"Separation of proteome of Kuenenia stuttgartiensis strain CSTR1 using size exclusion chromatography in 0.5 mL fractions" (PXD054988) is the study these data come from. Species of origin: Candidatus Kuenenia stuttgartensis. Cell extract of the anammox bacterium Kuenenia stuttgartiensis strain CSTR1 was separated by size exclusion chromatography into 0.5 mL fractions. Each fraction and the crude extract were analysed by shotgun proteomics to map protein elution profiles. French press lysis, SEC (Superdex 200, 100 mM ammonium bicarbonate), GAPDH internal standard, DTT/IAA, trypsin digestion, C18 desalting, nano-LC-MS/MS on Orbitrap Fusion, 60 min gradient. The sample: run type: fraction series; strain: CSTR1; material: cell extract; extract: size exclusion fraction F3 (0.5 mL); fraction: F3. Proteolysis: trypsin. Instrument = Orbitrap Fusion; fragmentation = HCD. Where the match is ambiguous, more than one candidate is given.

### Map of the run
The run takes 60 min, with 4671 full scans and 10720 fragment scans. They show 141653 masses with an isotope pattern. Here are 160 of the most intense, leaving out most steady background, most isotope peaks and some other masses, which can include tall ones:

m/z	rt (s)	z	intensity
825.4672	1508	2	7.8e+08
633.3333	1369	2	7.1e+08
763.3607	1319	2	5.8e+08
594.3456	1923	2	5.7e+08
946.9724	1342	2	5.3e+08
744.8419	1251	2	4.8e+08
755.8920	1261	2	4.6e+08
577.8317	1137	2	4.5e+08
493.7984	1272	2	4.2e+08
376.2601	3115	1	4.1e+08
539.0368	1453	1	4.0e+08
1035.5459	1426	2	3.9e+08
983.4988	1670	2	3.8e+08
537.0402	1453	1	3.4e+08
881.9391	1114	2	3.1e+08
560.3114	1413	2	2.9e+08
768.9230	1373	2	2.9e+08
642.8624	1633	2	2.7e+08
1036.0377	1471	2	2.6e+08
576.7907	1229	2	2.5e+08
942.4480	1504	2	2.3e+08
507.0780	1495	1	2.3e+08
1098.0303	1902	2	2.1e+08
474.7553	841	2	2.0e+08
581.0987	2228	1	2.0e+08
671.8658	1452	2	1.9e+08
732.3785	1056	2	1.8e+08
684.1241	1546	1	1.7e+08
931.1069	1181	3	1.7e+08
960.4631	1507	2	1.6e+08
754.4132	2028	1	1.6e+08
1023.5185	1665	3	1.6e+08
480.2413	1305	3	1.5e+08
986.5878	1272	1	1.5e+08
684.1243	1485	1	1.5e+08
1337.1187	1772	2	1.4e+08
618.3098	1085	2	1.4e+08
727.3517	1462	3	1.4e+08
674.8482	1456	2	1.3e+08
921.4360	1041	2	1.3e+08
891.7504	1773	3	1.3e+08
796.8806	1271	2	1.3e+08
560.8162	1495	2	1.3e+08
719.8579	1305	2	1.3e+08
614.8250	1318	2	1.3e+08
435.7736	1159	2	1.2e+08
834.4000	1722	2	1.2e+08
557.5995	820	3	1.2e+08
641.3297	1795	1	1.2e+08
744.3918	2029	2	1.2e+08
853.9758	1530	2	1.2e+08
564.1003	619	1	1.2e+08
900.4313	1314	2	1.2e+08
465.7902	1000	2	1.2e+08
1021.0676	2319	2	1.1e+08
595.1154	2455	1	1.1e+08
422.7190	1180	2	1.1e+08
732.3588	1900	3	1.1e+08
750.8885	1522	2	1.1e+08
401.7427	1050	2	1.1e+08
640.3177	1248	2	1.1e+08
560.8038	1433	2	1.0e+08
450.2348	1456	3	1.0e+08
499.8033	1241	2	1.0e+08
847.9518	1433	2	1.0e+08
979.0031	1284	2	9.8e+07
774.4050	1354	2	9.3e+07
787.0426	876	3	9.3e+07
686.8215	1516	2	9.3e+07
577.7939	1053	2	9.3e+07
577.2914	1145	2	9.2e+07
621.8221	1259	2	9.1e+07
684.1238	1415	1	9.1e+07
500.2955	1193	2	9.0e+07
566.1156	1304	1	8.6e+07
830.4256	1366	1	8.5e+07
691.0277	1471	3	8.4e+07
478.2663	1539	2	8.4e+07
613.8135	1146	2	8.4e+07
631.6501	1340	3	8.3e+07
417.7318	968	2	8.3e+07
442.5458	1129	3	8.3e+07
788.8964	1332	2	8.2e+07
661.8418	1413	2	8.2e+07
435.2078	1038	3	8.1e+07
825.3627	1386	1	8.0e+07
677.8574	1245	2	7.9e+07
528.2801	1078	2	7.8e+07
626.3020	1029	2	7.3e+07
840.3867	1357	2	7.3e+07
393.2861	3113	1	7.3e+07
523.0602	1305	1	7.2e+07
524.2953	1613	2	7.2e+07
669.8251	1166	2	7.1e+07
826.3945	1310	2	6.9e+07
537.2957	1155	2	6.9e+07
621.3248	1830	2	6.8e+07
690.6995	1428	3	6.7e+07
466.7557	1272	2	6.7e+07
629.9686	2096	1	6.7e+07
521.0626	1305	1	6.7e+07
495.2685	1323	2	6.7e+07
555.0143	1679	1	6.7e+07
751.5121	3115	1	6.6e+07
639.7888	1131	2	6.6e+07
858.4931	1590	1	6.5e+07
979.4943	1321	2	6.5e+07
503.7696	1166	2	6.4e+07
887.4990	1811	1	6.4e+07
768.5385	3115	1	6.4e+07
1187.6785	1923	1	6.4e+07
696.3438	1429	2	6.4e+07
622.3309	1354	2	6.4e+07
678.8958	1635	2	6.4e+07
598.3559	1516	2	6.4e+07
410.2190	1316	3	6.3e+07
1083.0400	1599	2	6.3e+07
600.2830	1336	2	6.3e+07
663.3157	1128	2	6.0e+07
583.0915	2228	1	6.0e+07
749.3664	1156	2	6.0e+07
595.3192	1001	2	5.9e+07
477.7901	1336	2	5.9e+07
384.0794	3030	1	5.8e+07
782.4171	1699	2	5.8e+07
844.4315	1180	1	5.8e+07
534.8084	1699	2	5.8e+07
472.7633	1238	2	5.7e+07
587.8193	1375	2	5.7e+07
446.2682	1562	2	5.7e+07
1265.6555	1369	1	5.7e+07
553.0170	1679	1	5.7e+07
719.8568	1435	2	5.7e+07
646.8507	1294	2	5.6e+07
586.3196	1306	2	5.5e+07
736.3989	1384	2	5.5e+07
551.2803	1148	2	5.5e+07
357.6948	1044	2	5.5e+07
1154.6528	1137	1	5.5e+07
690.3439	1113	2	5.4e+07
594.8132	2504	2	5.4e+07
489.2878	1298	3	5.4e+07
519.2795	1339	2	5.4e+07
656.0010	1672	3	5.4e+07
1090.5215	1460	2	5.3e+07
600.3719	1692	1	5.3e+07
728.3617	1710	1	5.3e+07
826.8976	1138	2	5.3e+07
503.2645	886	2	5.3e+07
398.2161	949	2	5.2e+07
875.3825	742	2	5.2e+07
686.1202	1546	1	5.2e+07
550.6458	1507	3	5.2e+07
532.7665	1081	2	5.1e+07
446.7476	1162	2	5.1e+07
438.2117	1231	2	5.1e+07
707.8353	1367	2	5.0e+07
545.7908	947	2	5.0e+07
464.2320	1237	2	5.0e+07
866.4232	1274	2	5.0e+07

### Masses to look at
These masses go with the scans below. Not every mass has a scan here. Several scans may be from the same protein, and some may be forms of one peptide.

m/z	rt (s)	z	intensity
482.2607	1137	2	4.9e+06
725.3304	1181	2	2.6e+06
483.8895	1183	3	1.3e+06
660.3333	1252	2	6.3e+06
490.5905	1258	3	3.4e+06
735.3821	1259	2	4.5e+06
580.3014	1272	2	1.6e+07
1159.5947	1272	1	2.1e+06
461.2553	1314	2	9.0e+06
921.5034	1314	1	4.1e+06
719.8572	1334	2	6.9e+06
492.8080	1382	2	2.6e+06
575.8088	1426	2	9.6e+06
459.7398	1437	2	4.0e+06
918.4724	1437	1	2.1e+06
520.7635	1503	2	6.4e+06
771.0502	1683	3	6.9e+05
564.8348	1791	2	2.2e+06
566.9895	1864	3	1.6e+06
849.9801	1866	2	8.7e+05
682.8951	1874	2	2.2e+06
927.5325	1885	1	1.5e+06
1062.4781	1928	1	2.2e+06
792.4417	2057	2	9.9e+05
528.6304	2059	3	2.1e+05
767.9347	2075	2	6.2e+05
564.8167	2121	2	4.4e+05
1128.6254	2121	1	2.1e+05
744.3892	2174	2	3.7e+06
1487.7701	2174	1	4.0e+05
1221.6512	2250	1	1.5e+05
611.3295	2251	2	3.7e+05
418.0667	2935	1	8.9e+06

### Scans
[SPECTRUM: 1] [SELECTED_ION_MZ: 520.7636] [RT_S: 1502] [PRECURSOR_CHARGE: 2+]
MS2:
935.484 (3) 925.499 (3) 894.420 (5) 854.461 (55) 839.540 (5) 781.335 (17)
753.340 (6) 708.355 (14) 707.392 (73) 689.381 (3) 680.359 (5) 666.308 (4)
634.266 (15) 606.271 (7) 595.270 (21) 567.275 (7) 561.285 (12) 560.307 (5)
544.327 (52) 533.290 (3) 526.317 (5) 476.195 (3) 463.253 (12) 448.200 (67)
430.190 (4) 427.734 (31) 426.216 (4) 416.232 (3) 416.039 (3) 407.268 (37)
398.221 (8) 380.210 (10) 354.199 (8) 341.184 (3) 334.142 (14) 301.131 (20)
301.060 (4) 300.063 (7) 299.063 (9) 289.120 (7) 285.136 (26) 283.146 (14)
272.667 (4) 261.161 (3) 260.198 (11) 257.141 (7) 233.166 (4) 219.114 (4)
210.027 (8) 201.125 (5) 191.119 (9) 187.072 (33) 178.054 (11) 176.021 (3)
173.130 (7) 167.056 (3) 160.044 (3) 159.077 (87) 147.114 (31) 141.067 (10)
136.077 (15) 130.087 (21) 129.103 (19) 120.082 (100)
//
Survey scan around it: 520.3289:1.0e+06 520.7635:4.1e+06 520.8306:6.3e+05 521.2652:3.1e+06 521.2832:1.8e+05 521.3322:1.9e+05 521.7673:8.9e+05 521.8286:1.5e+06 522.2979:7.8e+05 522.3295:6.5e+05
What each peak is:
m/z 147.114: y(1) +K
m/z 260.198: y(2) +L
m/z 407.268: y(3) +F
m/z 544.327: y(4) +H
m/z 272.667: y(4)++
m/z 707.392: y(5) +Y
m/z 354.199: y(5)++
m/z 854.461: y(6) +F
m/z 427.734: y(6)++
m/z 925.499: y(7) +A
m/z 463.253: y(7)++
m/z 187.072: b(2) +DA
m/z 334.142: b(3) +F
m/z 634.266: b(5) +YH
m/z 781.335: b(6) +F
m/z 894.420: b(7) +L
m/z 129.103: y(1)-H2O
m/z 130.087: y(1)-NH3
m/z 526.317: y(4)-H2O
m/z 159.077: a(2)
m/z 606.271: a(5)
m/z 753.340: a(6)
m/z 191.119: int AF-CO
m/z 219.114: int AF
m/z 233.166: int FL-CO
m/z 257.141: int HF-CO
m/z 261.161: int FL
m/z 285.136: int HF
m/z 301.131: int YH
m/z 398.221: int HFL
m/z 448.200: int FYH
m/z 561.285: int YHFL
m/z 595.270: int FYHF
m/z 120.082: immonium F
m/z 136.077: immonium Y
Peptide: DAFYHFLK
Match confidence: near certain
From: Amidohydrolase (KsCSTR_08220, Q1PZA6, Kuenenia stuttgartiensis)

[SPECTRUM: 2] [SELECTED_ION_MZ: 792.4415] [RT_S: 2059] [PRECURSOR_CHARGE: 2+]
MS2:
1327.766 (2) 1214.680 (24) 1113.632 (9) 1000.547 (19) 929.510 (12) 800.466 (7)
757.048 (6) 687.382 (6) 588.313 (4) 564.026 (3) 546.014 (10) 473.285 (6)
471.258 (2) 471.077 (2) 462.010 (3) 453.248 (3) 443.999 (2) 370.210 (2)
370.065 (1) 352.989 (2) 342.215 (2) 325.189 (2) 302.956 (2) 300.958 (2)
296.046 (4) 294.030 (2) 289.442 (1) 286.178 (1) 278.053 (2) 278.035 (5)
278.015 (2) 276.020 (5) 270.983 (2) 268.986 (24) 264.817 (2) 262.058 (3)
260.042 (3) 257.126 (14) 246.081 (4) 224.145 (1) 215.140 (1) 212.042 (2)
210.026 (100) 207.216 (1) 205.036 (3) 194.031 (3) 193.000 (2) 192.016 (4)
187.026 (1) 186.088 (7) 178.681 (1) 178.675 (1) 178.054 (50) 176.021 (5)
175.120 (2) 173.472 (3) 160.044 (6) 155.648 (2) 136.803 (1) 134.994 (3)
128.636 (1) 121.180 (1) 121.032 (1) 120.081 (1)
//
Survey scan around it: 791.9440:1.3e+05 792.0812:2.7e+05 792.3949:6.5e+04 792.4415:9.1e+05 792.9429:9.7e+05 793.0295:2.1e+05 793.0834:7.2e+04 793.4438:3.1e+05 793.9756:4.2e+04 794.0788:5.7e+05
What each peak is:
m/z 175.120: y(1) +R
m/z 473.285: y(4) +NAI
m/z 588.313: y(5) +D
m/z 687.382: y(6) +V
m/z 800.466: y(7) +I
m/z 929.510: y(8) +E
m/z 1000.547: y(9) +A
m/z 1113.632: y(10) +L
m/z 1214.680: y(11) +T
m/z 1327.766: y(12) +I
m/z 186.088: b(2) +AN
m/z 257.126: b(3) +A
m/z 370.210: b(4) +I
m/z 471.258: b(5) +T
m/z 342.215: y(3)-NH3
m/z 453.248: b(5)-H2O
m/z 286.178: int AIT
Peptide: ANAITLAEIVDNAIR
Match confidence: near certain
From: N-acetyltransferase domain-containing protein (kuste2765, Q1Q0J2, Kuenenia stuttgartiensis)

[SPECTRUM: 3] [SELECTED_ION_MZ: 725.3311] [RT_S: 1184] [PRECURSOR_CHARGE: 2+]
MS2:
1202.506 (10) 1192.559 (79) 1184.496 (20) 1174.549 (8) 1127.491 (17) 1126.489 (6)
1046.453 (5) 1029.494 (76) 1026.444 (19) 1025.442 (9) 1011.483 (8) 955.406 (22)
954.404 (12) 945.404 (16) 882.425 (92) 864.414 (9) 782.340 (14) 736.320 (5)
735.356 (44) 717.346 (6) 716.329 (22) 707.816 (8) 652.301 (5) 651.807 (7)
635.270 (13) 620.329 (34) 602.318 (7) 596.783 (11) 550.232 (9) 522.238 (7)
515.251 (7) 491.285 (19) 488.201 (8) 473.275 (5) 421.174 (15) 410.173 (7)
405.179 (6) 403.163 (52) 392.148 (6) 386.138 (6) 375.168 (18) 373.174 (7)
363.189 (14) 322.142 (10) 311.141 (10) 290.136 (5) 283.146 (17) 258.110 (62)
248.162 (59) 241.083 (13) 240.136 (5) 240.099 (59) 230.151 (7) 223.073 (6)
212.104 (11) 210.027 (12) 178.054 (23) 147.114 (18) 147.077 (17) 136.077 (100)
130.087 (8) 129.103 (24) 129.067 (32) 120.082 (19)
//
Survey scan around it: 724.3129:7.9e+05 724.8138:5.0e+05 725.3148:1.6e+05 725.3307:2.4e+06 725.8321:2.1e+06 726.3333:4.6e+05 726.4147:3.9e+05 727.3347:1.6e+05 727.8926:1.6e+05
What each peak is:
m/z 147.114: y(1) +K
m/z 248.162: y(2) +T
m/z 363.189: y(3) +D
m/z 491.285: y(4) +K
m/z 620.329: y(5) +E
m/z 735.356: y(6) +D
m/z 882.425: y(7) +F
m/z 1029.494: y(8) +F
m/z 515.251: y(8)++
m/z 1192.559: y(9) +Y
m/z 596.783: y(9)++
m/z 258.110: b(2) +EQ
m/z 421.174: b(3) +Y
m/z 1202.506: b(9)
m/z 129.103: y(1)-H2O
m/z 130.087: y(1)-NH3
m/z 230.151: y(2)-H2O
m/z 473.275: y(4)-H2O
m/z 602.318: y(5)-H2O
m/z 717.346: y(6)-H2O
m/z 864.414: y(7)-H2O
m/z 1011.483: y(8)-H2O
m/z 1174.549: y(9)-H2O
m/z 651.807: y(10)-H2O++
m/z 652.301: y(10)-NH3++
m/z 240.099: b(2)-H2O
m/z 241.083: b(2)-NH3
m/z 403.163: b(3)-H2O
m/z 550.232: b(4)-H2O
m/z 1184.496: b(9)-H2O
m/z 716.329: prec-H2O++
m/z 283.146: int YF-CO
m/z 311.141: int YF
m/z 373.174: int DEK
m/z 392.148: int FDE
m/z 410.173: int FFD
m/z 488.201: int DEKD
m/z 120.082: immonium F
m/z 136.077: immonium Y
Peptide: EQYFFDEKDTK
Match confidence: near certain
From: Amidohydrolase (KsCSTR_08220, Q1PZA6, Kuenenia stuttgartiensis)

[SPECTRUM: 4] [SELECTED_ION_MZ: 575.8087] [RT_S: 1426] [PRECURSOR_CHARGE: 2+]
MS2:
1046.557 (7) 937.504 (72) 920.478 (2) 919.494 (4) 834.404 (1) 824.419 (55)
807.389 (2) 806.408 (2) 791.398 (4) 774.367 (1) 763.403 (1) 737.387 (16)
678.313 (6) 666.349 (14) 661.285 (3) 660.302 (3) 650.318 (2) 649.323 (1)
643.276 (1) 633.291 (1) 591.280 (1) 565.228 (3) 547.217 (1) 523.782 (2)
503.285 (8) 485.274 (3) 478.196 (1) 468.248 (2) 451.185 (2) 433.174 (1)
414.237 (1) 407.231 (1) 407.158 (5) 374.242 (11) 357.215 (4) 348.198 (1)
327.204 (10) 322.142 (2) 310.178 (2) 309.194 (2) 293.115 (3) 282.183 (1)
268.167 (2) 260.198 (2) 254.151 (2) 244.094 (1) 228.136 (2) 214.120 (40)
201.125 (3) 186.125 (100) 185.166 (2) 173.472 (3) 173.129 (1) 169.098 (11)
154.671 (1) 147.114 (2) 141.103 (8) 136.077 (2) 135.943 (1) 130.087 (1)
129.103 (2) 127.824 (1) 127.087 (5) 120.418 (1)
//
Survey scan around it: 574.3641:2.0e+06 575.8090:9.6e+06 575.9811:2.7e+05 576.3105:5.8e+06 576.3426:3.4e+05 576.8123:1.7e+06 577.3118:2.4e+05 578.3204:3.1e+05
What each peak is:
m/z 147.114: y(1) +K
m/z 260.198: y(2) +L
m/z 374.242: y(3) +N
m/z 503.285: y(4) +E
m/z 666.349: y(5) +Y
m/z 737.387: y(6) +A
m/z 824.419: y(7) +S
m/z 937.504: y(8) +L
m/z 214.120: b(2) +NV
m/z 327.204: b(3) +L
m/z 414.237: b(4) +S
m/z 485.274: b(5) +A
m/z 129.103: y(1)-H2O
m/z 130.087: y(1)-NH3
m/z 357.215: y(3)-NH3
m/z 649.323: y(5)-NH3
m/z 806.408: y(7)-H2O
m/z 807.389: y(7)-NH3
m/z 919.494: y(8)-H2O
m/z 920.478: y(8)-NH3
m/z 309.194: b(3)-H2O
m/z 310.178: b(3)-NH3
m/z 468.248: b(5)-NH3
m/z 186.125: a(2)
m/z 173.129: int LS-CO
m/z 201.125: int LS
m/z 228.136: int NL
m/z 244.094: int EN
m/z 293.115: int YE
m/z 322.142: int SAY
m/z 407.158: int YEN
m/z 451.185: int SAYE
m/z 478.196: int AYEN
m/z 136.077: immonium Y
Peptide: NVLSAYENLK
Match confidence: near certain
From: Amidohydrolase (KsCSTR_08220, Q1PZA6, Kuenenia stuttgartiensis)

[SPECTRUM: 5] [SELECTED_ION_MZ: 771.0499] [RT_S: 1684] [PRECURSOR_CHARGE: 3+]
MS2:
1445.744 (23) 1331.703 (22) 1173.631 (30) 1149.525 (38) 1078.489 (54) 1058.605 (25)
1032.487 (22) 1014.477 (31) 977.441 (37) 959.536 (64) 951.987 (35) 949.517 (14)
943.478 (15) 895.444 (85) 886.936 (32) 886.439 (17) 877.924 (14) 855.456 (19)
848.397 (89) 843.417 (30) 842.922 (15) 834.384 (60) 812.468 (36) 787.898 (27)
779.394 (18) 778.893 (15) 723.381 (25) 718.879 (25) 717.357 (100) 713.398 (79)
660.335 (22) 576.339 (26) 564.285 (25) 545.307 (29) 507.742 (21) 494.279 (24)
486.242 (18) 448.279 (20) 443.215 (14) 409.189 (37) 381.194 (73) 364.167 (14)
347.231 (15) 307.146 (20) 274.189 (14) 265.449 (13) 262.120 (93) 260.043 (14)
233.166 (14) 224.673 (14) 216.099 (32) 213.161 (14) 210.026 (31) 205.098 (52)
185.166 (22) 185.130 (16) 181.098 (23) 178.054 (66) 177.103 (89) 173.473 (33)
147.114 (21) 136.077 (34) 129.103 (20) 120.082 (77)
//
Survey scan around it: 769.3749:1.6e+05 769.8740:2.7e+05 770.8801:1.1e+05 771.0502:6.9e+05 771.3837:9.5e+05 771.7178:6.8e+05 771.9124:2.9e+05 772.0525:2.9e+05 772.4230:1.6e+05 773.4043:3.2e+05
What each peak is:
m/z 147.114: y(1) +K
m/z 347.231: y(3) +SI
m/z 448.279: y(4) +T
m/z 576.339: y(5) +Q
m/z 713.398: y(6) +H
m/z 812.468: y(7) +V
m/z 959.536: y(8) +F
m/z 1058.605: y(9) +V
m/z 1173.631: y(10) +D
m/z 1331.703: y(12) +GT
m/z 1445.744: y(13) +N
m/z 723.381: y(13)++
m/z 787.898: y(14)++ +E
m/z 895.444: y(16)++ +SQ
m/z 951.987: y(17)++ +I
m/z 205.098: b(2) +GF
m/z 262.120: b(3) +G
m/z 409.189: b(4) +F
m/z 129.103: y(1)-H2O
m/z 778.893: y(14)-H2O++
m/z 842.922: y(15)-H2O++
m/z 843.417: y(15)-NH3++
m/z 886.439: y(16)-H2O++
m/z 886.936: y(16)-NH3++
m/z 943.478: y(17)-NH3++
m/z 848.397: b(8)-H2O
m/z 177.103: a(2)
m/z 381.194: a(4)
m/z 216.099: int SQ
m/z 120.082: immonium F
m/z 779.394: y(14)-H2O++ isotope
Peptide: GFGFISQENGTDVFVHQTSIK
Match confidence: near certain
From: DNA-binding transcriptional repressor (KsCSTR_14240, Q1Q191, Kuenenia stuttgartiensis)

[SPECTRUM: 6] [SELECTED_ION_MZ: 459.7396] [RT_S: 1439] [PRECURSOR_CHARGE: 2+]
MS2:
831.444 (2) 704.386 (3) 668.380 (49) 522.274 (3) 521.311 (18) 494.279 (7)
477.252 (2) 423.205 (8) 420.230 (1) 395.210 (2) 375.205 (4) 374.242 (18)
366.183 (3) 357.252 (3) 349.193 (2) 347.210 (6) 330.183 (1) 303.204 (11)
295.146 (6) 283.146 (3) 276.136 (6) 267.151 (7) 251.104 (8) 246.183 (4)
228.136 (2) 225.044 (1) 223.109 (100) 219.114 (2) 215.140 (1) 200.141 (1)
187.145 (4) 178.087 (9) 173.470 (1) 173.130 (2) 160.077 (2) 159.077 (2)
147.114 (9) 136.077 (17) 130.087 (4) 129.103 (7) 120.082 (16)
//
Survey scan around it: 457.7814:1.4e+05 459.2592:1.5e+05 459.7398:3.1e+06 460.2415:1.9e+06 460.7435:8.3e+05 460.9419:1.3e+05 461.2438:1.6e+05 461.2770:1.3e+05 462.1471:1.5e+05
What each peak is:
m/z 147.114: y(1) +K
m/z 246.183: y(2) +V
m/z 303.204: y(3) +G
m/z 374.242: y(4) +A
m/z 521.311: y(5) +F
m/z 668.380: y(6) +F
m/z 831.444: y(7) +Y
m/z 251.104: b(2) +SY
m/z 129.103: y(1)-H2O
m/z 130.087: y(1)-NH3
m/z 223.109: a(2)
m/z 219.114: int FA
m/z 228.136: int AGV
m/z 267.151: int FF-CO
m/z 276.136: int FAG
m/z 295.146: int FF
m/z 366.183: int FFA
m/z 375.205: int FAGV
m/z 423.205: int FFAG
m/z 120.082: immonium F
m/z 136.077: immonium Y
Peptide: SYFFAGVK
Match confidence: near certain
From: Amidohydrolase (KsCSTR_08220, Q1PZA6, Kuenenia stuttgartiensis)

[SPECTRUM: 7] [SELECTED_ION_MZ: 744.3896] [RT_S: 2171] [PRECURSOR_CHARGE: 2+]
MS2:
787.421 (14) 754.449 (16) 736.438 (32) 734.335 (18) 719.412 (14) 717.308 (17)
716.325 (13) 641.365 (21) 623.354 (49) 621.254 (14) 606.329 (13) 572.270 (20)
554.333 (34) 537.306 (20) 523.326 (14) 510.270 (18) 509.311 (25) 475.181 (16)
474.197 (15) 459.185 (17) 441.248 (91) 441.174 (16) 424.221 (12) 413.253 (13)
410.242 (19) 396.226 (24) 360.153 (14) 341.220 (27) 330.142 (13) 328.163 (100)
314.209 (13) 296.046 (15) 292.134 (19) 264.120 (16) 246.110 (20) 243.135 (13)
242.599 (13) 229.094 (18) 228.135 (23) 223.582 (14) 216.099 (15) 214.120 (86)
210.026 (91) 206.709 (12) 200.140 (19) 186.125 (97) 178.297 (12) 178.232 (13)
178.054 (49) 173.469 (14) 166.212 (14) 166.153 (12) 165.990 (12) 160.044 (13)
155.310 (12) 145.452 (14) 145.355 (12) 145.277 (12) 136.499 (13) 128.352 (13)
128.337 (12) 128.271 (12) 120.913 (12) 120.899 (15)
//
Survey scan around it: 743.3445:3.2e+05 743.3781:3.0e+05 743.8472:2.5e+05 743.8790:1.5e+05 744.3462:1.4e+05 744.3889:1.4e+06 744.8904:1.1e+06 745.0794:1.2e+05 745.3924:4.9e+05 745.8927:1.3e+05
What each peak is:
m/z 264.120: y(3) +TGS
m/z 621.254: y(6) +ENN
m/z 734.335: y(7) +I
m/z 214.120: b(2) +NV
m/z 328.163: b(3) +N
m/z 441.248: b(4) +L
m/z 554.333: b(5) +L
m/z 641.365: b(6) +S
m/z 754.449: b(7) +I
m/z 246.110: y(3)-H2O
m/z 360.153: y(4)-H2O
m/z 474.197: y(5)-H2O
m/z 475.181: y(5)-NH3
m/z 716.325: y(7)-H2O
m/z 717.308: y(7)-NH3
m/z 424.221: b(4)-NH3
m/z 537.306: b(5)-NH3
m/z 623.354: b(6)-H2O
m/z 736.438: b(7)-H2O
m/z 186.125: a(2)
m/z 413.253: a(4)
m/z 200.140: int NL-CO
m/z 216.099: int NT
m/z 228.135: int NL
m/z 229.094: int NN
m/z 243.135: int IE
m/z 314.209: int LLS
m/z 330.142: int NNT
m/z 341.220: int NLL
m/z 459.185: int ENNT
Peptide: NVNLLSIIENNTGS
Match confidence: near certain
From: Amidohydrolase (KsCSTR_08220, Q1PZA6, Kuenenia stuttgartiensis)

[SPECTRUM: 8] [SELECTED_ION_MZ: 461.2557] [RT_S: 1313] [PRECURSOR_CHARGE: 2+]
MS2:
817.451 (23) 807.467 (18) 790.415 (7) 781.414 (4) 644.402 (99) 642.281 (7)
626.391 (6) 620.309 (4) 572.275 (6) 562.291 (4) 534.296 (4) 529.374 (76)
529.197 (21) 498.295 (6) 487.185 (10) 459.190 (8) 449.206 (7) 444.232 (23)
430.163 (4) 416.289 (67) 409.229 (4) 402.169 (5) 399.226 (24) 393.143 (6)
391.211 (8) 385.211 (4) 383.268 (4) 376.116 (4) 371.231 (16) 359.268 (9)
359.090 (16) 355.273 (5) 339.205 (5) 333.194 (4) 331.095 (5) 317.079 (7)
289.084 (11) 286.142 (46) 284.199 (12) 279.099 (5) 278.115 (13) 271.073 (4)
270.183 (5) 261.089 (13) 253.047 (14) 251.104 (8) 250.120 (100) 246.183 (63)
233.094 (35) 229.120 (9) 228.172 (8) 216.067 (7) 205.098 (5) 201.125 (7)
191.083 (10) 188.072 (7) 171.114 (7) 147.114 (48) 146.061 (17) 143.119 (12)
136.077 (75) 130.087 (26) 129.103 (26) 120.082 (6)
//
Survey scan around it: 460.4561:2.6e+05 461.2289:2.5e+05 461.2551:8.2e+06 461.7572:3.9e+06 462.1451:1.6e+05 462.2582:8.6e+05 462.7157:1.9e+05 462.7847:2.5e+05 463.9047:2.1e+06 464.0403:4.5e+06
What each peak is:
m/z 147.114: y(1) +K
m/z 246.183: y(2) +V
m/z 359.268: y(3) +I
m/z 416.289: y(4) +G
m/z 529.374: y(5) +L
m/z 644.402: y(6) +D
m/z 807.467: y(7) +Y
m/z 278.115: b(2) +NY
m/z 393.143: b(3) +D
m/z 129.103: y(1)-H2O
m/z 130.087: y(1)-NH3
m/z 228.172: y(2)-H2O
m/z 626.391: y(6)-H2O
m/z 261.089: b(2)-NH3
m/z 376.116: b(3)-NH3
m/z 250.120: a(2)
m/z 143.119: int LG-CO
m/z 171.114: int LG
m/z 201.125: int DL-CO
m/z 229.120: int DL
m/z 251.104: int YD-CO
m/z 270.183: int GIV
m/z 279.099: int YD
m/z 284.199: int LGI
m/z 286.142: int DLG
m/z 383.268: int LGIV
m/z 399.226: int DLGI
m/z 449.206: int YDLG
m/z 136.077: immonium Y
Peptide: NYDLGIVK
Match confidence: near certain
From: Amidohydrolase (KsCSTR_08220, Q1PZA6, Kuenenia stuttgartiensis)

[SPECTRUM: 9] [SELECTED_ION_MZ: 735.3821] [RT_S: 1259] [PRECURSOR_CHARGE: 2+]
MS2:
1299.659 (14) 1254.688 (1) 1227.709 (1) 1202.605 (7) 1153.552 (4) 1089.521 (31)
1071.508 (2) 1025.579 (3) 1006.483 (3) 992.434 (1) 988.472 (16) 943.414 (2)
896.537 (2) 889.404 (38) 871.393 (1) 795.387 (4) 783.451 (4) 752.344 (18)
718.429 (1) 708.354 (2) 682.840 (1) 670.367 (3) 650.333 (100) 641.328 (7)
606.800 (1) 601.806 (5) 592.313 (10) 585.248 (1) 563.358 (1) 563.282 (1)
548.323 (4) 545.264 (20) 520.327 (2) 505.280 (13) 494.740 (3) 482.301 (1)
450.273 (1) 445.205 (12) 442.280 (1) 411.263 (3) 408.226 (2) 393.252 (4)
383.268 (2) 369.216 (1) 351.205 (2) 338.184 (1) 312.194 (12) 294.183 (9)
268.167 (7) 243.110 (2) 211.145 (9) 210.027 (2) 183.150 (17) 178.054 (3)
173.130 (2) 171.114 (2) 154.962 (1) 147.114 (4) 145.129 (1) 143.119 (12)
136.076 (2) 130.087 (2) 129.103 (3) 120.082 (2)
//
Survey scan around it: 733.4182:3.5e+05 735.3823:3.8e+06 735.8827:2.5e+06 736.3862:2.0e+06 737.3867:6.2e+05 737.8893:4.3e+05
What each peak is:
m/z 147.114: y(1) +K
m/z 294.183: y(2) +F
m/z 351.205: y(3) +G
m/z 408.226: y(4) +G
m/z 505.280: y(5) +P
m/z 592.313: y(6) +S
m/z 752.344: y(7) +C[+57.0215]
m/z 889.404: y(8) +H
m/z 445.205: y(8)++
m/z 988.472: y(9) +V
m/z 494.740: y(9)++
m/z 1089.521: y(10) +T
m/z 545.264: y(10)++
m/z 1202.605: y(11) +I
m/z 601.806: y(11)++
m/z 1299.659: y(12) +P
m/z 650.333: y(12)++
m/z 171.114: b(2) +GI
m/z 268.167: b(3) +P
m/z 482.301: b(5) +IT
m/z 718.429: b(7) +VH
m/z 129.103: y(1)-H2O
m/z 130.087: y(1)-NH3
m/z 871.393: y(8)-H2O
m/z 1071.508: y(10)-H2O
m/z 641.328: y(12)-H2O++
m/z 563.358: b(6)-H2O
m/z 143.119: a(2)
m/z 183.150: int IP-CO
m/z 211.145: int IP
m/z 312.194: int PIT
m/z 338.184: int TVH
m/z 411.263: int PITV
m/z 548.323: int PITVH
m/z 708.354: int PITVHC[+57.0215]
m/z 120.082: immonium F
Peptide: GIPITVHC[+57.0215]SPGGFK
Match confidence: near certain
From: Amidohydrolase (KsCSTR_08220, Q1PZA6, Kuenenia stuttgartiensis)

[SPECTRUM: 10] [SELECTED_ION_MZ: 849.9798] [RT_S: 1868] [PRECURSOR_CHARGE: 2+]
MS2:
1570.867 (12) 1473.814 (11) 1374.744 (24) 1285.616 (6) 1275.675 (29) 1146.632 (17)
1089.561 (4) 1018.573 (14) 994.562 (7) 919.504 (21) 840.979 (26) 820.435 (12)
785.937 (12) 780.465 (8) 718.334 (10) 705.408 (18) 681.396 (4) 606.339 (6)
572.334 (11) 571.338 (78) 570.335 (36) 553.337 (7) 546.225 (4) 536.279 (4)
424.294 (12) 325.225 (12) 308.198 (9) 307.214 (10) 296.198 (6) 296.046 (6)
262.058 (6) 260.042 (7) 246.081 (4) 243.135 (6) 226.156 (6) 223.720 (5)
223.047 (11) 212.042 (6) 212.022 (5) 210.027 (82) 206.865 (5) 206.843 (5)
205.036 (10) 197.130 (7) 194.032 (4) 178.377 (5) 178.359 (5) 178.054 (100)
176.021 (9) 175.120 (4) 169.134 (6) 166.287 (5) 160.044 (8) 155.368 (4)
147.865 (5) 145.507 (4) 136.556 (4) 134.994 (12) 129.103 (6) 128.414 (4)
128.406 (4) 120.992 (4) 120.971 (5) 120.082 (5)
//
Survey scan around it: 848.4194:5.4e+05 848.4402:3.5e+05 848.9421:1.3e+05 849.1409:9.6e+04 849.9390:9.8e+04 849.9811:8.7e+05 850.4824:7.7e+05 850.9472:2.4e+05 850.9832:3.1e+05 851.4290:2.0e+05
What each peak is:
m/z 175.120: y(1) +R
m/z 606.339: y(5)
m/z 705.408: y(6) +V
m/z 820.435: y(7) +D
m/z 919.504: y(8) +V
m/z 1018.573: y(9) +V
m/z 1146.632: y(10) +Q
m/z 1275.675: y(11) +E
m/z 1374.744: y(12) +V
m/z 1473.814: y(13) +V
m/z 1570.867: y(14) +P
m/z 785.937: y(14)++
m/z 226.156: b(2) +KP
m/z 325.225: b(3) +V
m/z 424.294: b(4) +V
m/z 553.337: b(5) +E
m/z 681.396: b(6) +Q
m/z 780.465: b(7) +V
m/z 994.562: b(9) +VD
m/z 307.214: b(3)-H2O
m/z 308.198: b(3)-NH3
m/z 840.979: prec-H2O++
m/z 296.198: int PVV
m/z 120.082: immonium F
Peptide: KPVVEQVVDVFNGIR
Match confidence: near certain
From: Amidohydrolase (KsCSTR_08220, Q1PZA6, Kuenenia stuttgartiensis)

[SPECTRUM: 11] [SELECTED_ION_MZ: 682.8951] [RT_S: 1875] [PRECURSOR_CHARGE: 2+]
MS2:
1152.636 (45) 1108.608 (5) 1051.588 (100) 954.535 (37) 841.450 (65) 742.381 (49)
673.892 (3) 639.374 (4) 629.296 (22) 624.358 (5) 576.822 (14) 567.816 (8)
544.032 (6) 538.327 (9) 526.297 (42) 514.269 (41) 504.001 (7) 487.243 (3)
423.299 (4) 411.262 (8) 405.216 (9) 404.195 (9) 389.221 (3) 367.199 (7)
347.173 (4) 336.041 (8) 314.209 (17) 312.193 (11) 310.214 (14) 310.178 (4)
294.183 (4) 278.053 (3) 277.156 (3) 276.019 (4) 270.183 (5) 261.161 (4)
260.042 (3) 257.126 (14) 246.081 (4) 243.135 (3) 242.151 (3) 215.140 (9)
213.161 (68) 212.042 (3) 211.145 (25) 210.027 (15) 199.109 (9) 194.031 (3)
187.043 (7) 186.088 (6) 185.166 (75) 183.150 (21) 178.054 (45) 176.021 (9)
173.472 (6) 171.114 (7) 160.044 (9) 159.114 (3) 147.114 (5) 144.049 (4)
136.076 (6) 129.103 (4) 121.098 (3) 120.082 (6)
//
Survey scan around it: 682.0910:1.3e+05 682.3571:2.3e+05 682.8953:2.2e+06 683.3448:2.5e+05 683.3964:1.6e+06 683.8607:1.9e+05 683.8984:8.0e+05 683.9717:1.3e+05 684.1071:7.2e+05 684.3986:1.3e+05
What each peak is:
m/z 147.114: y(1) +K
m/z 310.178: y(2) +Y
m/z 367.199: y(3) +G
m/z 514.269: y(4) +F
m/z 629.296: y(5) +D
m/z 742.381: y(6) +I
m/z 841.450: y(7) +V
m/z 954.535: y(8) +L
m/z 1051.588: y(9) +P
m/z 526.297: y(9)++
m/z 1152.636: y(10) +T
m/z 576.822: y(10)++
m/z 213.161: b(2) +VI
m/z 314.209: b(3) +T
m/z 411.262: b(4) +P
m/z 129.103: y(1)-H2O
m/z 567.816: y(10)-H2O++
m/z 624.358: y(11)-H2O++
m/z 185.166: a(2)
m/z 673.892: prec-H2O++
m/z 171.114: int TP-CO
m/z 183.150: int PL-CO
m/z 199.109: int TP
m/z 211.145: int PL
m/z 215.140: int IT
m/z 294.183: int ITP-H2O
m/z 310.214: int PLV
m/z 312.193: int ITP
m/z 423.299: int PLVI
m/z 538.327: int PLVID
m/z 120.082: immonium F
m/z 136.076: immonium Y
Peptide: VITPLVIDFGYK
Match confidence: near certain
From: Amidohydrolase (KsCSTR_08220, Q1PZA6, Kuenenia stuttgartiensis)

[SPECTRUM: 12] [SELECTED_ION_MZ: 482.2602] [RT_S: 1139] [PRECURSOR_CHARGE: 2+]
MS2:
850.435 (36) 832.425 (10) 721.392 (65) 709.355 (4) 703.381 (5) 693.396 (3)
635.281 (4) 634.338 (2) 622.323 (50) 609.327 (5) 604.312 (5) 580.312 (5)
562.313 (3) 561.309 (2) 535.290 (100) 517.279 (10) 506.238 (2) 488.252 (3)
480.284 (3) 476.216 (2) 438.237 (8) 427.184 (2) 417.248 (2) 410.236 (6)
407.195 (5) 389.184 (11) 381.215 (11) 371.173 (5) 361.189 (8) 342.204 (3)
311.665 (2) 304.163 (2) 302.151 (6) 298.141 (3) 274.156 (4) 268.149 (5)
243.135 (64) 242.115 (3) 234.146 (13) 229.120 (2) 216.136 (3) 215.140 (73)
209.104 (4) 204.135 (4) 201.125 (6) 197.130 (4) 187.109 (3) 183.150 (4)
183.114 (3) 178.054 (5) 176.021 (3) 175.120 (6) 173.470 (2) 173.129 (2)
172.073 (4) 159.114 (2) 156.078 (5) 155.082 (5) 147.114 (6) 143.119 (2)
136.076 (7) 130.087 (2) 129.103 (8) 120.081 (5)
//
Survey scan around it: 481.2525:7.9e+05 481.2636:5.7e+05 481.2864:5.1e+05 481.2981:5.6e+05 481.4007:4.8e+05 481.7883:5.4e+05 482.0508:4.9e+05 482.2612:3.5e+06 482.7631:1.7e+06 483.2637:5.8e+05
What each peak is:
m/z 147.114: y(1) +K
m/z 234.146: y(2) +S
m/z 381.215: y(3) +F
m/z 438.237: y(4) +G
m/z 535.290: y(5) +P
m/z 268.149: y(5)++
m/z 622.323: y(6) +S
m/z 311.665: y(6)++
m/z 721.392: y(7) +V
m/z 850.435: y(8) +E
m/z 243.135: b(2) +IE
m/z 342.204: b(3) +V
m/z 129.103: y(1)-H2O
m/z 130.087: y(1)-NH3
m/z 216.136: y(2)-H2O
m/z 517.279: y(5)-H2O
m/z 604.312: y(6)-H2O
m/z 703.381: y(7)-H2O
m/z 832.425: y(8)-H2O
m/z 215.140: a(2)
m/z 155.082: int PG
m/z 159.114: int VS-CO
m/z 187.109: int VS
m/z 201.125: int EV-CO
m/z 229.120: int EV
m/z 242.115: int SPG
m/z 302.151: int PGF
m/z 389.184: int SPGF
m/z 120.081: immonium F
Peptide: IEVSPGFSK
Match confidence: near certain
From: Large ribosomal subunit protein bL35 (rpmI, Q1Q3Z9, Kuenenia stuttgartiensis)

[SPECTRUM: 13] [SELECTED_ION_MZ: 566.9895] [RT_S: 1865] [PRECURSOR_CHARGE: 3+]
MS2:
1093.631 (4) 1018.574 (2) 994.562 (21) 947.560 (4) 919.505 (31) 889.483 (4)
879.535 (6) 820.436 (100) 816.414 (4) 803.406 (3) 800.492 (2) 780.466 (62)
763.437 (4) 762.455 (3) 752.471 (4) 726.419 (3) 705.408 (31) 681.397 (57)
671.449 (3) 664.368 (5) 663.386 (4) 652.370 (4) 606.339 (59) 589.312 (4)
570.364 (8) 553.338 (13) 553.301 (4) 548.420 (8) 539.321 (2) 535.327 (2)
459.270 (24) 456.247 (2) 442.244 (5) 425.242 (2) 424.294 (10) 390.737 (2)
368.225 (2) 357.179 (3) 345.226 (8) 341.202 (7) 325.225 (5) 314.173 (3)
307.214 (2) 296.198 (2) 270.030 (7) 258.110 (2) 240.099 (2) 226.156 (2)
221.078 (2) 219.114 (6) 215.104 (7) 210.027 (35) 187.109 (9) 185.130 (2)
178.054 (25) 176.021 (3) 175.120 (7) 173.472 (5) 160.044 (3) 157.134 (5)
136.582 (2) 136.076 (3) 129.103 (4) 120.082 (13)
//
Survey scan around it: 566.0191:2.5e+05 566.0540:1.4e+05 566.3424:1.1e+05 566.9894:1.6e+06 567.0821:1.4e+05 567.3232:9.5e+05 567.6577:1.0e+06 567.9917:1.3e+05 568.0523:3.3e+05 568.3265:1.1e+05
Same neutral mass as scan 10, in a different charge state and at about the same time. Recurring here: scan 10's b(7), b(9), y(1), y(5), y(6), y(7), y(8) and y(9).
What each peak is:
m/z 175.120: y(1) +R
m/z 345.226: y(3) +GI
m/z 459.270: y(4) +N
m/z 606.339: y(5) +F
m/z 705.408: y(6) +V
m/z 820.436: y(7) +D
m/z 919.505: y(8) +V
m/z 1018.574: y(9) +V
m/z 226.156: b(2) +KP
m/z 325.225: b(3) +V
m/z 424.294: b(4) +V
m/z 553.338: b(5) +E
m/z 681.397: b(6) +Q
m/z 341.202: b(6)++
m/z 780.466: b(7) +V
m/z 390.737: b(7)++
m/z 879.535: b(8) +V
m/z 994.562: b(9) +D
m/z 1093.631: b(10) +V
m/z 442.244: y(4)-NH3
m/z 589.312: y(5)-NH3
m/z 803.406: y(7)-NH3
m/z 307.214: b(3)-H2O
m/z 535.327: b(5)-H2O
m/z 663.386: b(6)-H2O
m/z 664.368: b(6)-NH3
m/z 762.455: b(7)-H2O
m/z 763.437: b(7)-NH3
m/z 752.471: a(7)
m/z 187.109: int VD-CO
m/z 215.104: int VD
m/z 240.099: int EQ-H2O
m/z 258.110: int EQ
m/z 296.198: int PVV
m/z 314.173: int VVD
m/z 357.179: int VEQ
m/z 425.242: int PVVE
m/z 456.247: int VVEQ
m/z 553.301: int PVVEQ
m/z 652.370: int PVVEQV
m/z 120.082: immonium F
Peptide: KPVVEQVVDVFNGIR
Match confidence: near certain
From: Amidohydrolase (KsCSTR_08220, Q1PZA6, Kuenenia stuttgartiensis)

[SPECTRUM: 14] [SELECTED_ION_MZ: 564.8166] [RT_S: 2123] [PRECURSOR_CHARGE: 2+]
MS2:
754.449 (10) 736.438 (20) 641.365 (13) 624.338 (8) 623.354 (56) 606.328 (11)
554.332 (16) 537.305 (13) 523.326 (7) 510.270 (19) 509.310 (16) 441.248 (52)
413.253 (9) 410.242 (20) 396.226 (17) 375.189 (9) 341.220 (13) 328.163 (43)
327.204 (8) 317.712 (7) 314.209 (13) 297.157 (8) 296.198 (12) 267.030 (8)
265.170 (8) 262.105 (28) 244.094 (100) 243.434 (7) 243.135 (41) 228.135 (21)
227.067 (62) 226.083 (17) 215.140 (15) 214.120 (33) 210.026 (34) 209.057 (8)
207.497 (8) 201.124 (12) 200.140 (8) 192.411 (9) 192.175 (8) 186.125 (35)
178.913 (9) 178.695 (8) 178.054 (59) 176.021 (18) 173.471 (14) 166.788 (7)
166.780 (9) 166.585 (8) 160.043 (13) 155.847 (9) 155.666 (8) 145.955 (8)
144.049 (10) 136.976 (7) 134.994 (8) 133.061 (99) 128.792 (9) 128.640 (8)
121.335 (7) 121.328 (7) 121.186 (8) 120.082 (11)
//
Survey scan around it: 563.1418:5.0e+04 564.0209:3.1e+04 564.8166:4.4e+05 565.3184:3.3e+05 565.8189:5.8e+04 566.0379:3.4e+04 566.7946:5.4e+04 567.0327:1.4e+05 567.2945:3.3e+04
Relative to scan 7, this peptide measures about 359.15 Da lighter. The peaks in common include scan 7's b(2), b(3), b(4), b(5), b(6) and b(7). Shifted by that mass: that scan's y(6) to 262.105 (y(2) here), y(7) to 375.189 (y(3) here).
What each peak is:
m/z 133.061: y(1) +N
m/z 262.105: y(2) +E
m/z 375.189: y(3) +I
m/z 214.120: b(2) +NV
m/z 328.163: b(3) +N
m/z 441.248: b(4) +L
m/z 554.332: b(5) +L
m/z 641.365: b(6) +S
m/z 754.449: b(7) +I
m/z 244.094: y(2)-H2O
m/z 537.305: b(5)-NH3
m/z 623.354: b(6)-H2O
m/z 624.338: b(6)-NH3
m/z 736.438: b(7)-H2O
m/z 186.125: a(2)
m/z 413.253: a(4)
m/z 200.140: int NL-CO
m/z 201.124: int LS
m/z 215.140: int IE-CO
m/z 228.135: int NL
m/z 243.135: int IE
m/z 296.198: int LLS-H2O
m/z 314.209: int LLS
m/z 327.204: int VNL
m/z 341.220: int NLL
Peptide: NVNLLSIIEN
Match confidence: near certain
From: Amidohydrolase (KsCSTR_08220, Q1PZA6, Kuenenia stuttgartiensis)

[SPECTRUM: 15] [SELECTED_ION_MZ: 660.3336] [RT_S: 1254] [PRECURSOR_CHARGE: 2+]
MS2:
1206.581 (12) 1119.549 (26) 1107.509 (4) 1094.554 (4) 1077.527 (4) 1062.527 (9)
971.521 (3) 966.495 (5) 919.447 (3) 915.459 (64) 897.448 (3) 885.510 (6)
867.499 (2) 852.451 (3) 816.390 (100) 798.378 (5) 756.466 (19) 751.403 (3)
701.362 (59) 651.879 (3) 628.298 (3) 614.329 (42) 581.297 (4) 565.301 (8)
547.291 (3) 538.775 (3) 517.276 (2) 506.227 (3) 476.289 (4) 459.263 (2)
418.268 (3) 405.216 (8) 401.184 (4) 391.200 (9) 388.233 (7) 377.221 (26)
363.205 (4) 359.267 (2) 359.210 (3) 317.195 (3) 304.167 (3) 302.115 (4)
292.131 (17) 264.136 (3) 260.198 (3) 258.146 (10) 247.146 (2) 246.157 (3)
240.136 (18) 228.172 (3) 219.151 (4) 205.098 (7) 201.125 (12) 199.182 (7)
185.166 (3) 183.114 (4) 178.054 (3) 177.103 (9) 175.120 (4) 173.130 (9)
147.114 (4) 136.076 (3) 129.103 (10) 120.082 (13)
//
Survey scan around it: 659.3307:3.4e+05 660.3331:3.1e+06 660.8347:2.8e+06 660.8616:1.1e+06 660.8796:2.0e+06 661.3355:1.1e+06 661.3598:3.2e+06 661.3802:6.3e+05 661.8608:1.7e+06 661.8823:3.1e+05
What each peak is: no ion series assigned
Peptide: no reliable match

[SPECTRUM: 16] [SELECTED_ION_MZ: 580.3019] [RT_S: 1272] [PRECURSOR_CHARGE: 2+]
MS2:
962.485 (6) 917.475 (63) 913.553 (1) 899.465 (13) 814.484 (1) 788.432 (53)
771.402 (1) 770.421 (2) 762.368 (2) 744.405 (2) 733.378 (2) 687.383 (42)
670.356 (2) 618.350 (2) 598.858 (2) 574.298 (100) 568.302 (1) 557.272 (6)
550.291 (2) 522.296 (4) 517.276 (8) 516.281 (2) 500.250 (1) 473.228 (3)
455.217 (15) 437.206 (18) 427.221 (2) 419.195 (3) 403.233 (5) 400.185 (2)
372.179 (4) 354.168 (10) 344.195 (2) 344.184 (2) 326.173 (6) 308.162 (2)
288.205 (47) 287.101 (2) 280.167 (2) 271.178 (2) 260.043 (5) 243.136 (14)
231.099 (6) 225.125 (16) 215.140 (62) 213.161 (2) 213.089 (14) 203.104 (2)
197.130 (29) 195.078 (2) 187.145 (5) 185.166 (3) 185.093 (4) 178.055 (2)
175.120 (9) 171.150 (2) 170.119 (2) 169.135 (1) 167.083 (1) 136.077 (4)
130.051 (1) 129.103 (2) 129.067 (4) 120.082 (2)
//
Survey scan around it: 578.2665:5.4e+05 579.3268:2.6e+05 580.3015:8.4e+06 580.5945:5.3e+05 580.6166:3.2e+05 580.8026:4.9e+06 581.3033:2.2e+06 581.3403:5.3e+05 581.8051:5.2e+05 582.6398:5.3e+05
What each peak is:
m/z 175.120: y(1) +R
m/z 288.205: y(2) +L
m/z 403.233: y(3) +D
m/z 517.276: y(4) +N
m/z 574.298: y(5) +G
m/z 687.383: y(6) +L
m/z 344.195: y(6)++
m/z 788.432: y(7) +T
m/z 917.475: y(8) +E
m/z 243.136: b(2) +EI
m/z 372.179: b(3) +E
m/z 473.228: b(4) +T
m/z 271.178: y(2)-NH3
m/z 500.250: y(4)-NH3
m/z 557.272: y(5)-NH3
m/z 670.356: y(6)-NH3
m/z 770.421: y(7)-H2O
m/z 771.402: y(7)-NH3
m/z 899.465: y(8)-H2O
m/z 225.125: b(2)-H2O
m/z 354.168: b(3)-H2O
m/z 455.217: b(4)-H2O
m/z 568.302: b(5)-H2O
m/z 215.140: a(2)
m/z 344.184: a(3)
m/z 203.104: int ET-CO
m/z 213.089: int ET-H2O
m/z 231.099: int ET
m/z 287.101: int GND
m/z 400.185: int LGND
Peptide: EIETLGNDLR
Match confidence: near certain
From: Amidohydrolase (KsCSTR_08220, Q1PZA6, Kuenenia stuttgartiensis)

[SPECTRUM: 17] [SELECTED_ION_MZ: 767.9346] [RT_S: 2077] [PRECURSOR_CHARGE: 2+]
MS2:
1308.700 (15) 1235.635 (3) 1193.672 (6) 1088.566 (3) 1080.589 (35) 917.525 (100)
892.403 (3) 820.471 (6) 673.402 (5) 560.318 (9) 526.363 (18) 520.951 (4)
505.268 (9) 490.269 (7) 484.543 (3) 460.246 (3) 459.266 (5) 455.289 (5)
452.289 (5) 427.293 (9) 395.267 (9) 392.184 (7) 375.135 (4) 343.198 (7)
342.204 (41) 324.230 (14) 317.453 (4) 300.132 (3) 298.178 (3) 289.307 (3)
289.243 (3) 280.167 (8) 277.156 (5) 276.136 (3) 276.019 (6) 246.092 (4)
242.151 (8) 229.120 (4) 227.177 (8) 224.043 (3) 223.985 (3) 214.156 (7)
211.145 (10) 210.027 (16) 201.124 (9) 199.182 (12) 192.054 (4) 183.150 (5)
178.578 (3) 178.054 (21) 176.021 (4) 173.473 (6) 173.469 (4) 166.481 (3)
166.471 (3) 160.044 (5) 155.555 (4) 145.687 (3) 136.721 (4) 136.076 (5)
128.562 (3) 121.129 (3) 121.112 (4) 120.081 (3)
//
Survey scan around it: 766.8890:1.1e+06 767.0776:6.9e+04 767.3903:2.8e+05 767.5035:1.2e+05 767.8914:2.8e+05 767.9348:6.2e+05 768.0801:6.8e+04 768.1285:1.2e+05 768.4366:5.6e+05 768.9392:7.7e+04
What each peak is:
m/z 560.318: y(5)
m/z 673.402: y(6) +L
m/z 820.471: y(7) +F
m/z 917.525: y(8) +P
m/z 459.266: y(8)++
m/z 1080.589: y(9) +Y
m/z 1193.672: y(10) +I
m/z 1308.700: y(11) +D
m/z 227.177: b(2) +LL
m/z 342.204: b(3) +D
m/z 455.289: b(4) +I
m/z 199.182: a(2)
m/z 427.293: a(4)
m/z 201.124: int LD-CO
m/z 229.120: int LD
m/z 277.156: int IY
m/z 392.184: int DIY
m/z 505.268: int LDIY
m/z 120.081: immonium F
m/z 136.076: immonium Y
Peptide: LLDIYPFLGINTR
Match confidence: near certain
From: Amidohydrolase (KsCSTR_08220, Q1PZA6, Kuenenia stuttgartiensis)

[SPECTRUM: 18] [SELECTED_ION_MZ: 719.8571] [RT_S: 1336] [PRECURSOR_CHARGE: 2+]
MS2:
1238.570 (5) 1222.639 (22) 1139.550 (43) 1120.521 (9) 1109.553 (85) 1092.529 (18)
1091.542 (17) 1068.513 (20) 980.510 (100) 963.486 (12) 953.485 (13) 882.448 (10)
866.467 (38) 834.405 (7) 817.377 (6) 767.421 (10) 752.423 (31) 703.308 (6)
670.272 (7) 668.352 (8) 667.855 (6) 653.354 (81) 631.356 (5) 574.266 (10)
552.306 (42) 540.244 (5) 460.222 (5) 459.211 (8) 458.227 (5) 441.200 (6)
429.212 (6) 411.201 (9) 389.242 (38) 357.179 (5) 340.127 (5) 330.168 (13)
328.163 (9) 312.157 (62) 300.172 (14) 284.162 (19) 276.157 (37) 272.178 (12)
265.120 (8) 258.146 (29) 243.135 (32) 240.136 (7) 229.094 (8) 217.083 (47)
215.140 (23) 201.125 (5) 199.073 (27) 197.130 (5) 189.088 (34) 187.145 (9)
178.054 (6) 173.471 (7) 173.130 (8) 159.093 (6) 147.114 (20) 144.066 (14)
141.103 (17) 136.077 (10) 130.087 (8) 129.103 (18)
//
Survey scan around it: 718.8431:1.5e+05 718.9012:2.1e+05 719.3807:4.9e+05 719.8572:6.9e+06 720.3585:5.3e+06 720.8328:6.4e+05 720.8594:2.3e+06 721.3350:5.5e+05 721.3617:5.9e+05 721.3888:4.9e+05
What each peak is:
m/z 147.114: y(1) +K
m/z 276.157: y(2) +E
m/z 389.242: y(3) +I
m/z 552.306: y(4) +Y
m/z 653.354: y(5) +T
m/z 752.423: y(6) +V
m/z 866.467: y(7) +N
m/z 980.510: y(8) +N
m/z 1109.553: y(9) +E
m/z 1222.639: y(10) +L
m/z 217.083: b(2) +DT
m/z 330.168: b(3) +L
m/z 459.211: b(4) +E
m/z 129.103: y(1)-H2O
m/z 130.087: y(1)-NH3
m/z 258.146: y(2)-H2O
m/z 963.486: y(8)-NH3
m/z 1091.542: y(9)-H2O
m/z 1092.529: y(9)-NH3
m/z 199.073: b(2)-H2O
m/z 312.157: b(3)-H2O
m/z 441.200: b(4)-H2O
m/z 670.272: b(6)-NH3
m/z 189.088: a(2)
m/z 173.130: int VT-CO
m/z 187.145: int TL-CO
m/z 197.130: int TL-H2O
m/z 201.125: int VT
m/z 215.140: int TL
m/z 229.094: int NN
m/z 243.135: int LE
m/z 265.120: int TY
m/z 328.163: int NNV
m/z 357.179: int LEN
m/z 429.212: int NNVT
m/z 458.227: int TLEN
m/z 136.077: immonium Y
Peptide: DTLENNVTYIEK
Match confidence: near certain
From: Amidohydrolase (KsCSTR_08220, Q1PZA6, Kuenenia stuttgartiensis)
Looks chimeric with: LWADADVNEHLR (2+), giving b(2) 300.172, y(5) 668.352, y(6) 767.421, y(7) 882.448, y(8) 953.485, y(9) 1068.513, y(10) 1139.550

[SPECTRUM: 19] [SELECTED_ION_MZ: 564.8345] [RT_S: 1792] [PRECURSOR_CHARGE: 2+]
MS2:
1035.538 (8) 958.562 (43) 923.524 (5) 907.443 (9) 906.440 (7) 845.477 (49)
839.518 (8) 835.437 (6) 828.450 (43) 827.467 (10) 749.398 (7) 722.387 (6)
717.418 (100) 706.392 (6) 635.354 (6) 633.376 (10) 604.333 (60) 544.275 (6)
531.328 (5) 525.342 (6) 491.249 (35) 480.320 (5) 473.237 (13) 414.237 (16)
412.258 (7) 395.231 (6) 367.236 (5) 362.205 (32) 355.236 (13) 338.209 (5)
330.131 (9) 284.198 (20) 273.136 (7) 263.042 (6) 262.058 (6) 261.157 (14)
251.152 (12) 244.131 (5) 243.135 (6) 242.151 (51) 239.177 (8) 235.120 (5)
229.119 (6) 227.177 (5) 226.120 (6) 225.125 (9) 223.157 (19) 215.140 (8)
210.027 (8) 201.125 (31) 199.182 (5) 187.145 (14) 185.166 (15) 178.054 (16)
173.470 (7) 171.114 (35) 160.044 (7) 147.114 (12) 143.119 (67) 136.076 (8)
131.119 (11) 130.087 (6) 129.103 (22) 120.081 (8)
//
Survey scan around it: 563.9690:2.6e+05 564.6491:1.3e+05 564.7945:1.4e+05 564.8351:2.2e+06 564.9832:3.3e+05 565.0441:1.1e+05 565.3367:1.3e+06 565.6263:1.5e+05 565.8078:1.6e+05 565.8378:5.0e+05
What each peak is:
m/z 147.114: y(1) +K
m/z 261.157: y(2) +N
m/z 362.205: y(3) +T
m/z 491.249: y(4) +E
m/z 604.333: y(5) +L
m/z 717.418: y(6) +L
m/z 845.477: y(7) +Q
m/z 958.562: y(8) +L
m/z 171.114: b(2) +GI
m/z 284.198: b(3) +L
m/z 412.258: b(4) +Q
m/z 525.342: b(5) +L
m/z 129.103: y(1)-H2O
m/z 130.087: y(1)-NH3
m/z 244.131: y(2)-NH3
m/z 473.237: y(4)-H2O
m/z 827.467: y(7)-H2O
m/z 828.450: y(7)-NH3
m/z 414.237: y(7)-H2O++
m/z 395.231: b(4)-NH3
m/z 143.119: a(2)
m/z 199.182: int IL-CO
m/z 215.140: int LE-CO
m/z 225.125: int LE-H2O
m/z 227.177: int IL
m/z 242.151: int LQ
m/z 243.135: int LE
m/z 355.236: int ILQ
Peptide: GILQLLETNK
Match confidence: near certain
From: Maltokinase (KsCSTR_14720, A0A6G7GN35, Kuenenia stuttgartiensis)

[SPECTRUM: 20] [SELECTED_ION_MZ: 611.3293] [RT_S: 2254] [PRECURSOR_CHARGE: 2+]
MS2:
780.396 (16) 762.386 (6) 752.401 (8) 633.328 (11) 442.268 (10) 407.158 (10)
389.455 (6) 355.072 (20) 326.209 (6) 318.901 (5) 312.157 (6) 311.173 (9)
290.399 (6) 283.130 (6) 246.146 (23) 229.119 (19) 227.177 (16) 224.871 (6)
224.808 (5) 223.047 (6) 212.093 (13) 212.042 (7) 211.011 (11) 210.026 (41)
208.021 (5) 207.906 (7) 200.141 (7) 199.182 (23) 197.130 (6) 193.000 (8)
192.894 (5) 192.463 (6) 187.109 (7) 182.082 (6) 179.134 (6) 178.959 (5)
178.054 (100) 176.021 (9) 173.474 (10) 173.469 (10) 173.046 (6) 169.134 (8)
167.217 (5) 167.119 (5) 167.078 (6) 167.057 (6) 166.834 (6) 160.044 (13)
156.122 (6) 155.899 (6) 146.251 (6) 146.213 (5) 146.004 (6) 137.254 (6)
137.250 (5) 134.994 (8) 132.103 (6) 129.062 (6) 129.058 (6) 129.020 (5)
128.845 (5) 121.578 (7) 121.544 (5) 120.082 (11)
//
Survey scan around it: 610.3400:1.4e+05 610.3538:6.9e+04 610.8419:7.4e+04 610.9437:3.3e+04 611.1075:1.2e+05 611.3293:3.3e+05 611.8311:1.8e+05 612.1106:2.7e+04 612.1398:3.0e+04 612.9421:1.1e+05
What each peak is:
m/z 132.103: y(1) +L
m/z 246.146: y(2) +N
m/z 442.268: y(4) +PV
m/z 227.177: b(2) +IL
m/z 633.328: b(6)
m/z 780.396: b(7) +F
m/z 229.119: y(2)-NH3
m/z 762.386: b(7)-H2O
m/z 199.182: a(2)
m/z 752.401: a(7)
m/z 311.173: int PVN
m/z 407.158: int FGSD
m/z 120.082: immonium F
Peptide: ILFGSDFPVNL
Match confidence: near certain
From: Amidohydrolase (KsCSTR_08220, Q1PZA6, Kuenenia stuttgartiensis)

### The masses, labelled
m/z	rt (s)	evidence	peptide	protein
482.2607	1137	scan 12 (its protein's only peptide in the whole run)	IEVSPGFSK	rpmI (rests on one peptide)
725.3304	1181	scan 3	EQYFFDEKDTK	Amidohydrolase (Q1PZA6)
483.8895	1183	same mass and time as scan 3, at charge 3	EQYFFDEKDTK	Amidohydrolase (Q1PZA6)
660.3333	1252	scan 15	unknown	-
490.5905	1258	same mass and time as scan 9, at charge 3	GIPITVHC[+57.0215]SPGGFK	Amidohydrolase (Q1PZA6)
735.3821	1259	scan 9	GIPITVHC[+57.0215]SPGGFK	Amidohydrolase (Q1PZA6)
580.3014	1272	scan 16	EIETLGNDLR	Amidohydrolase (Q1PZA6)
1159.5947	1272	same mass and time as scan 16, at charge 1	EIETLGNDLR	Amidohydrolase (Q1PZA6)
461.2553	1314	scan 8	NYDLGIVK	Amidohydrolase (Q1PZA6)
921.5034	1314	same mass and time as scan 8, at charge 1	NYDLGIVK	Amidohydrolase (Q1PZA6)
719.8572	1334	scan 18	DTLENNVTYIEK	Amidohydrolase (Q1PZA6)
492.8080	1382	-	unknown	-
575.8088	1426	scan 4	NVLSAYENLK	Amidohydrolase (Q1PZA6)
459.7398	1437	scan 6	SYFFAGVK	Amidohydrolase (Q1PZA6)
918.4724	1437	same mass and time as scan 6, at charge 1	SYFFAGVK	Amidohydrolase (Q1PZA6)
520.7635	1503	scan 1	DAFYHFLK	Amidohydrolase (Q1PZA6)
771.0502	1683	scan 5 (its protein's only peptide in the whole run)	GFGFISQENGTDVFVHQTSIK	DNA-binding transcriptional repressor (Q1Q191) (rests on one peptide)
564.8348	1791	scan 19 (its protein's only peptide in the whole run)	GILQLLETNK	Maltokinase (A0A6G7GN35) (rests on one peptide)
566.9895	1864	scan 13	KPVVEQVVDVFNGIR	Amidohydrolase (Q1PZA6)
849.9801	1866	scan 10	KPVVEQVVDVFNGIR	Amidohydrolase (Q1PZA6)
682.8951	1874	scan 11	VITPLVIDFGYK	Amidohydrolase (Q1PZA6)
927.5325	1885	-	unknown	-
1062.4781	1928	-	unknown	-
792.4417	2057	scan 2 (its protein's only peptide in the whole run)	ANAITLAEIVDNAIR	N-acetyltransferase domain-containing protein (Q1Q0J2) (rests on one peptide)
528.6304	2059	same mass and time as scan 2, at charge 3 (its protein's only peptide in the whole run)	ANAITLAEIVDNAIR	N-acetyltransferase domain-containing protein (Q1Q0J2) (rests on one peptide)
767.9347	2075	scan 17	LLDIYPFLGINTR	Amidohydrolase (Q1PZA6)
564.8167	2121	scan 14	NVNLLSIIEN	Amidohydrolase (Q1PZA6)
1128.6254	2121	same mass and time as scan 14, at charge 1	NVNLLSIIEN	Amidohydrolase (Q1PZA6)
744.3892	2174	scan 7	NVNLLSIIENNTGS	Amidohydrolase (Q1PZA6)
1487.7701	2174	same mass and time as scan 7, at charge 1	NVNLLSIIENNTGS	Amidohydrolase (Q1PZA6)
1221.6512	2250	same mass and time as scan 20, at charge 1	ILFGSDFPVNL	Amidohydrolase (Q1PZA6)
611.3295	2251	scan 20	ILFGSDFPVNL	Amidohydrolase (Q1PZA6)
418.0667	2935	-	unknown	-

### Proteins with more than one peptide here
- Scans 1, 3, 4, 6, 7, 8, 9, 10, 11, 13, 14, 16, 17, 18 and 20: 14 peptides of Amidohydrolase (KsCSTR_08220, Q1PZA6, Kuenenia stuttgartiensis). These scans cover residues 136-149, 214-225, 240-254, 264-284, 292-299, 313-324, 333-342, 401-411, 427-434, 472-485, 501-510 and 571-581 of its 618 residues.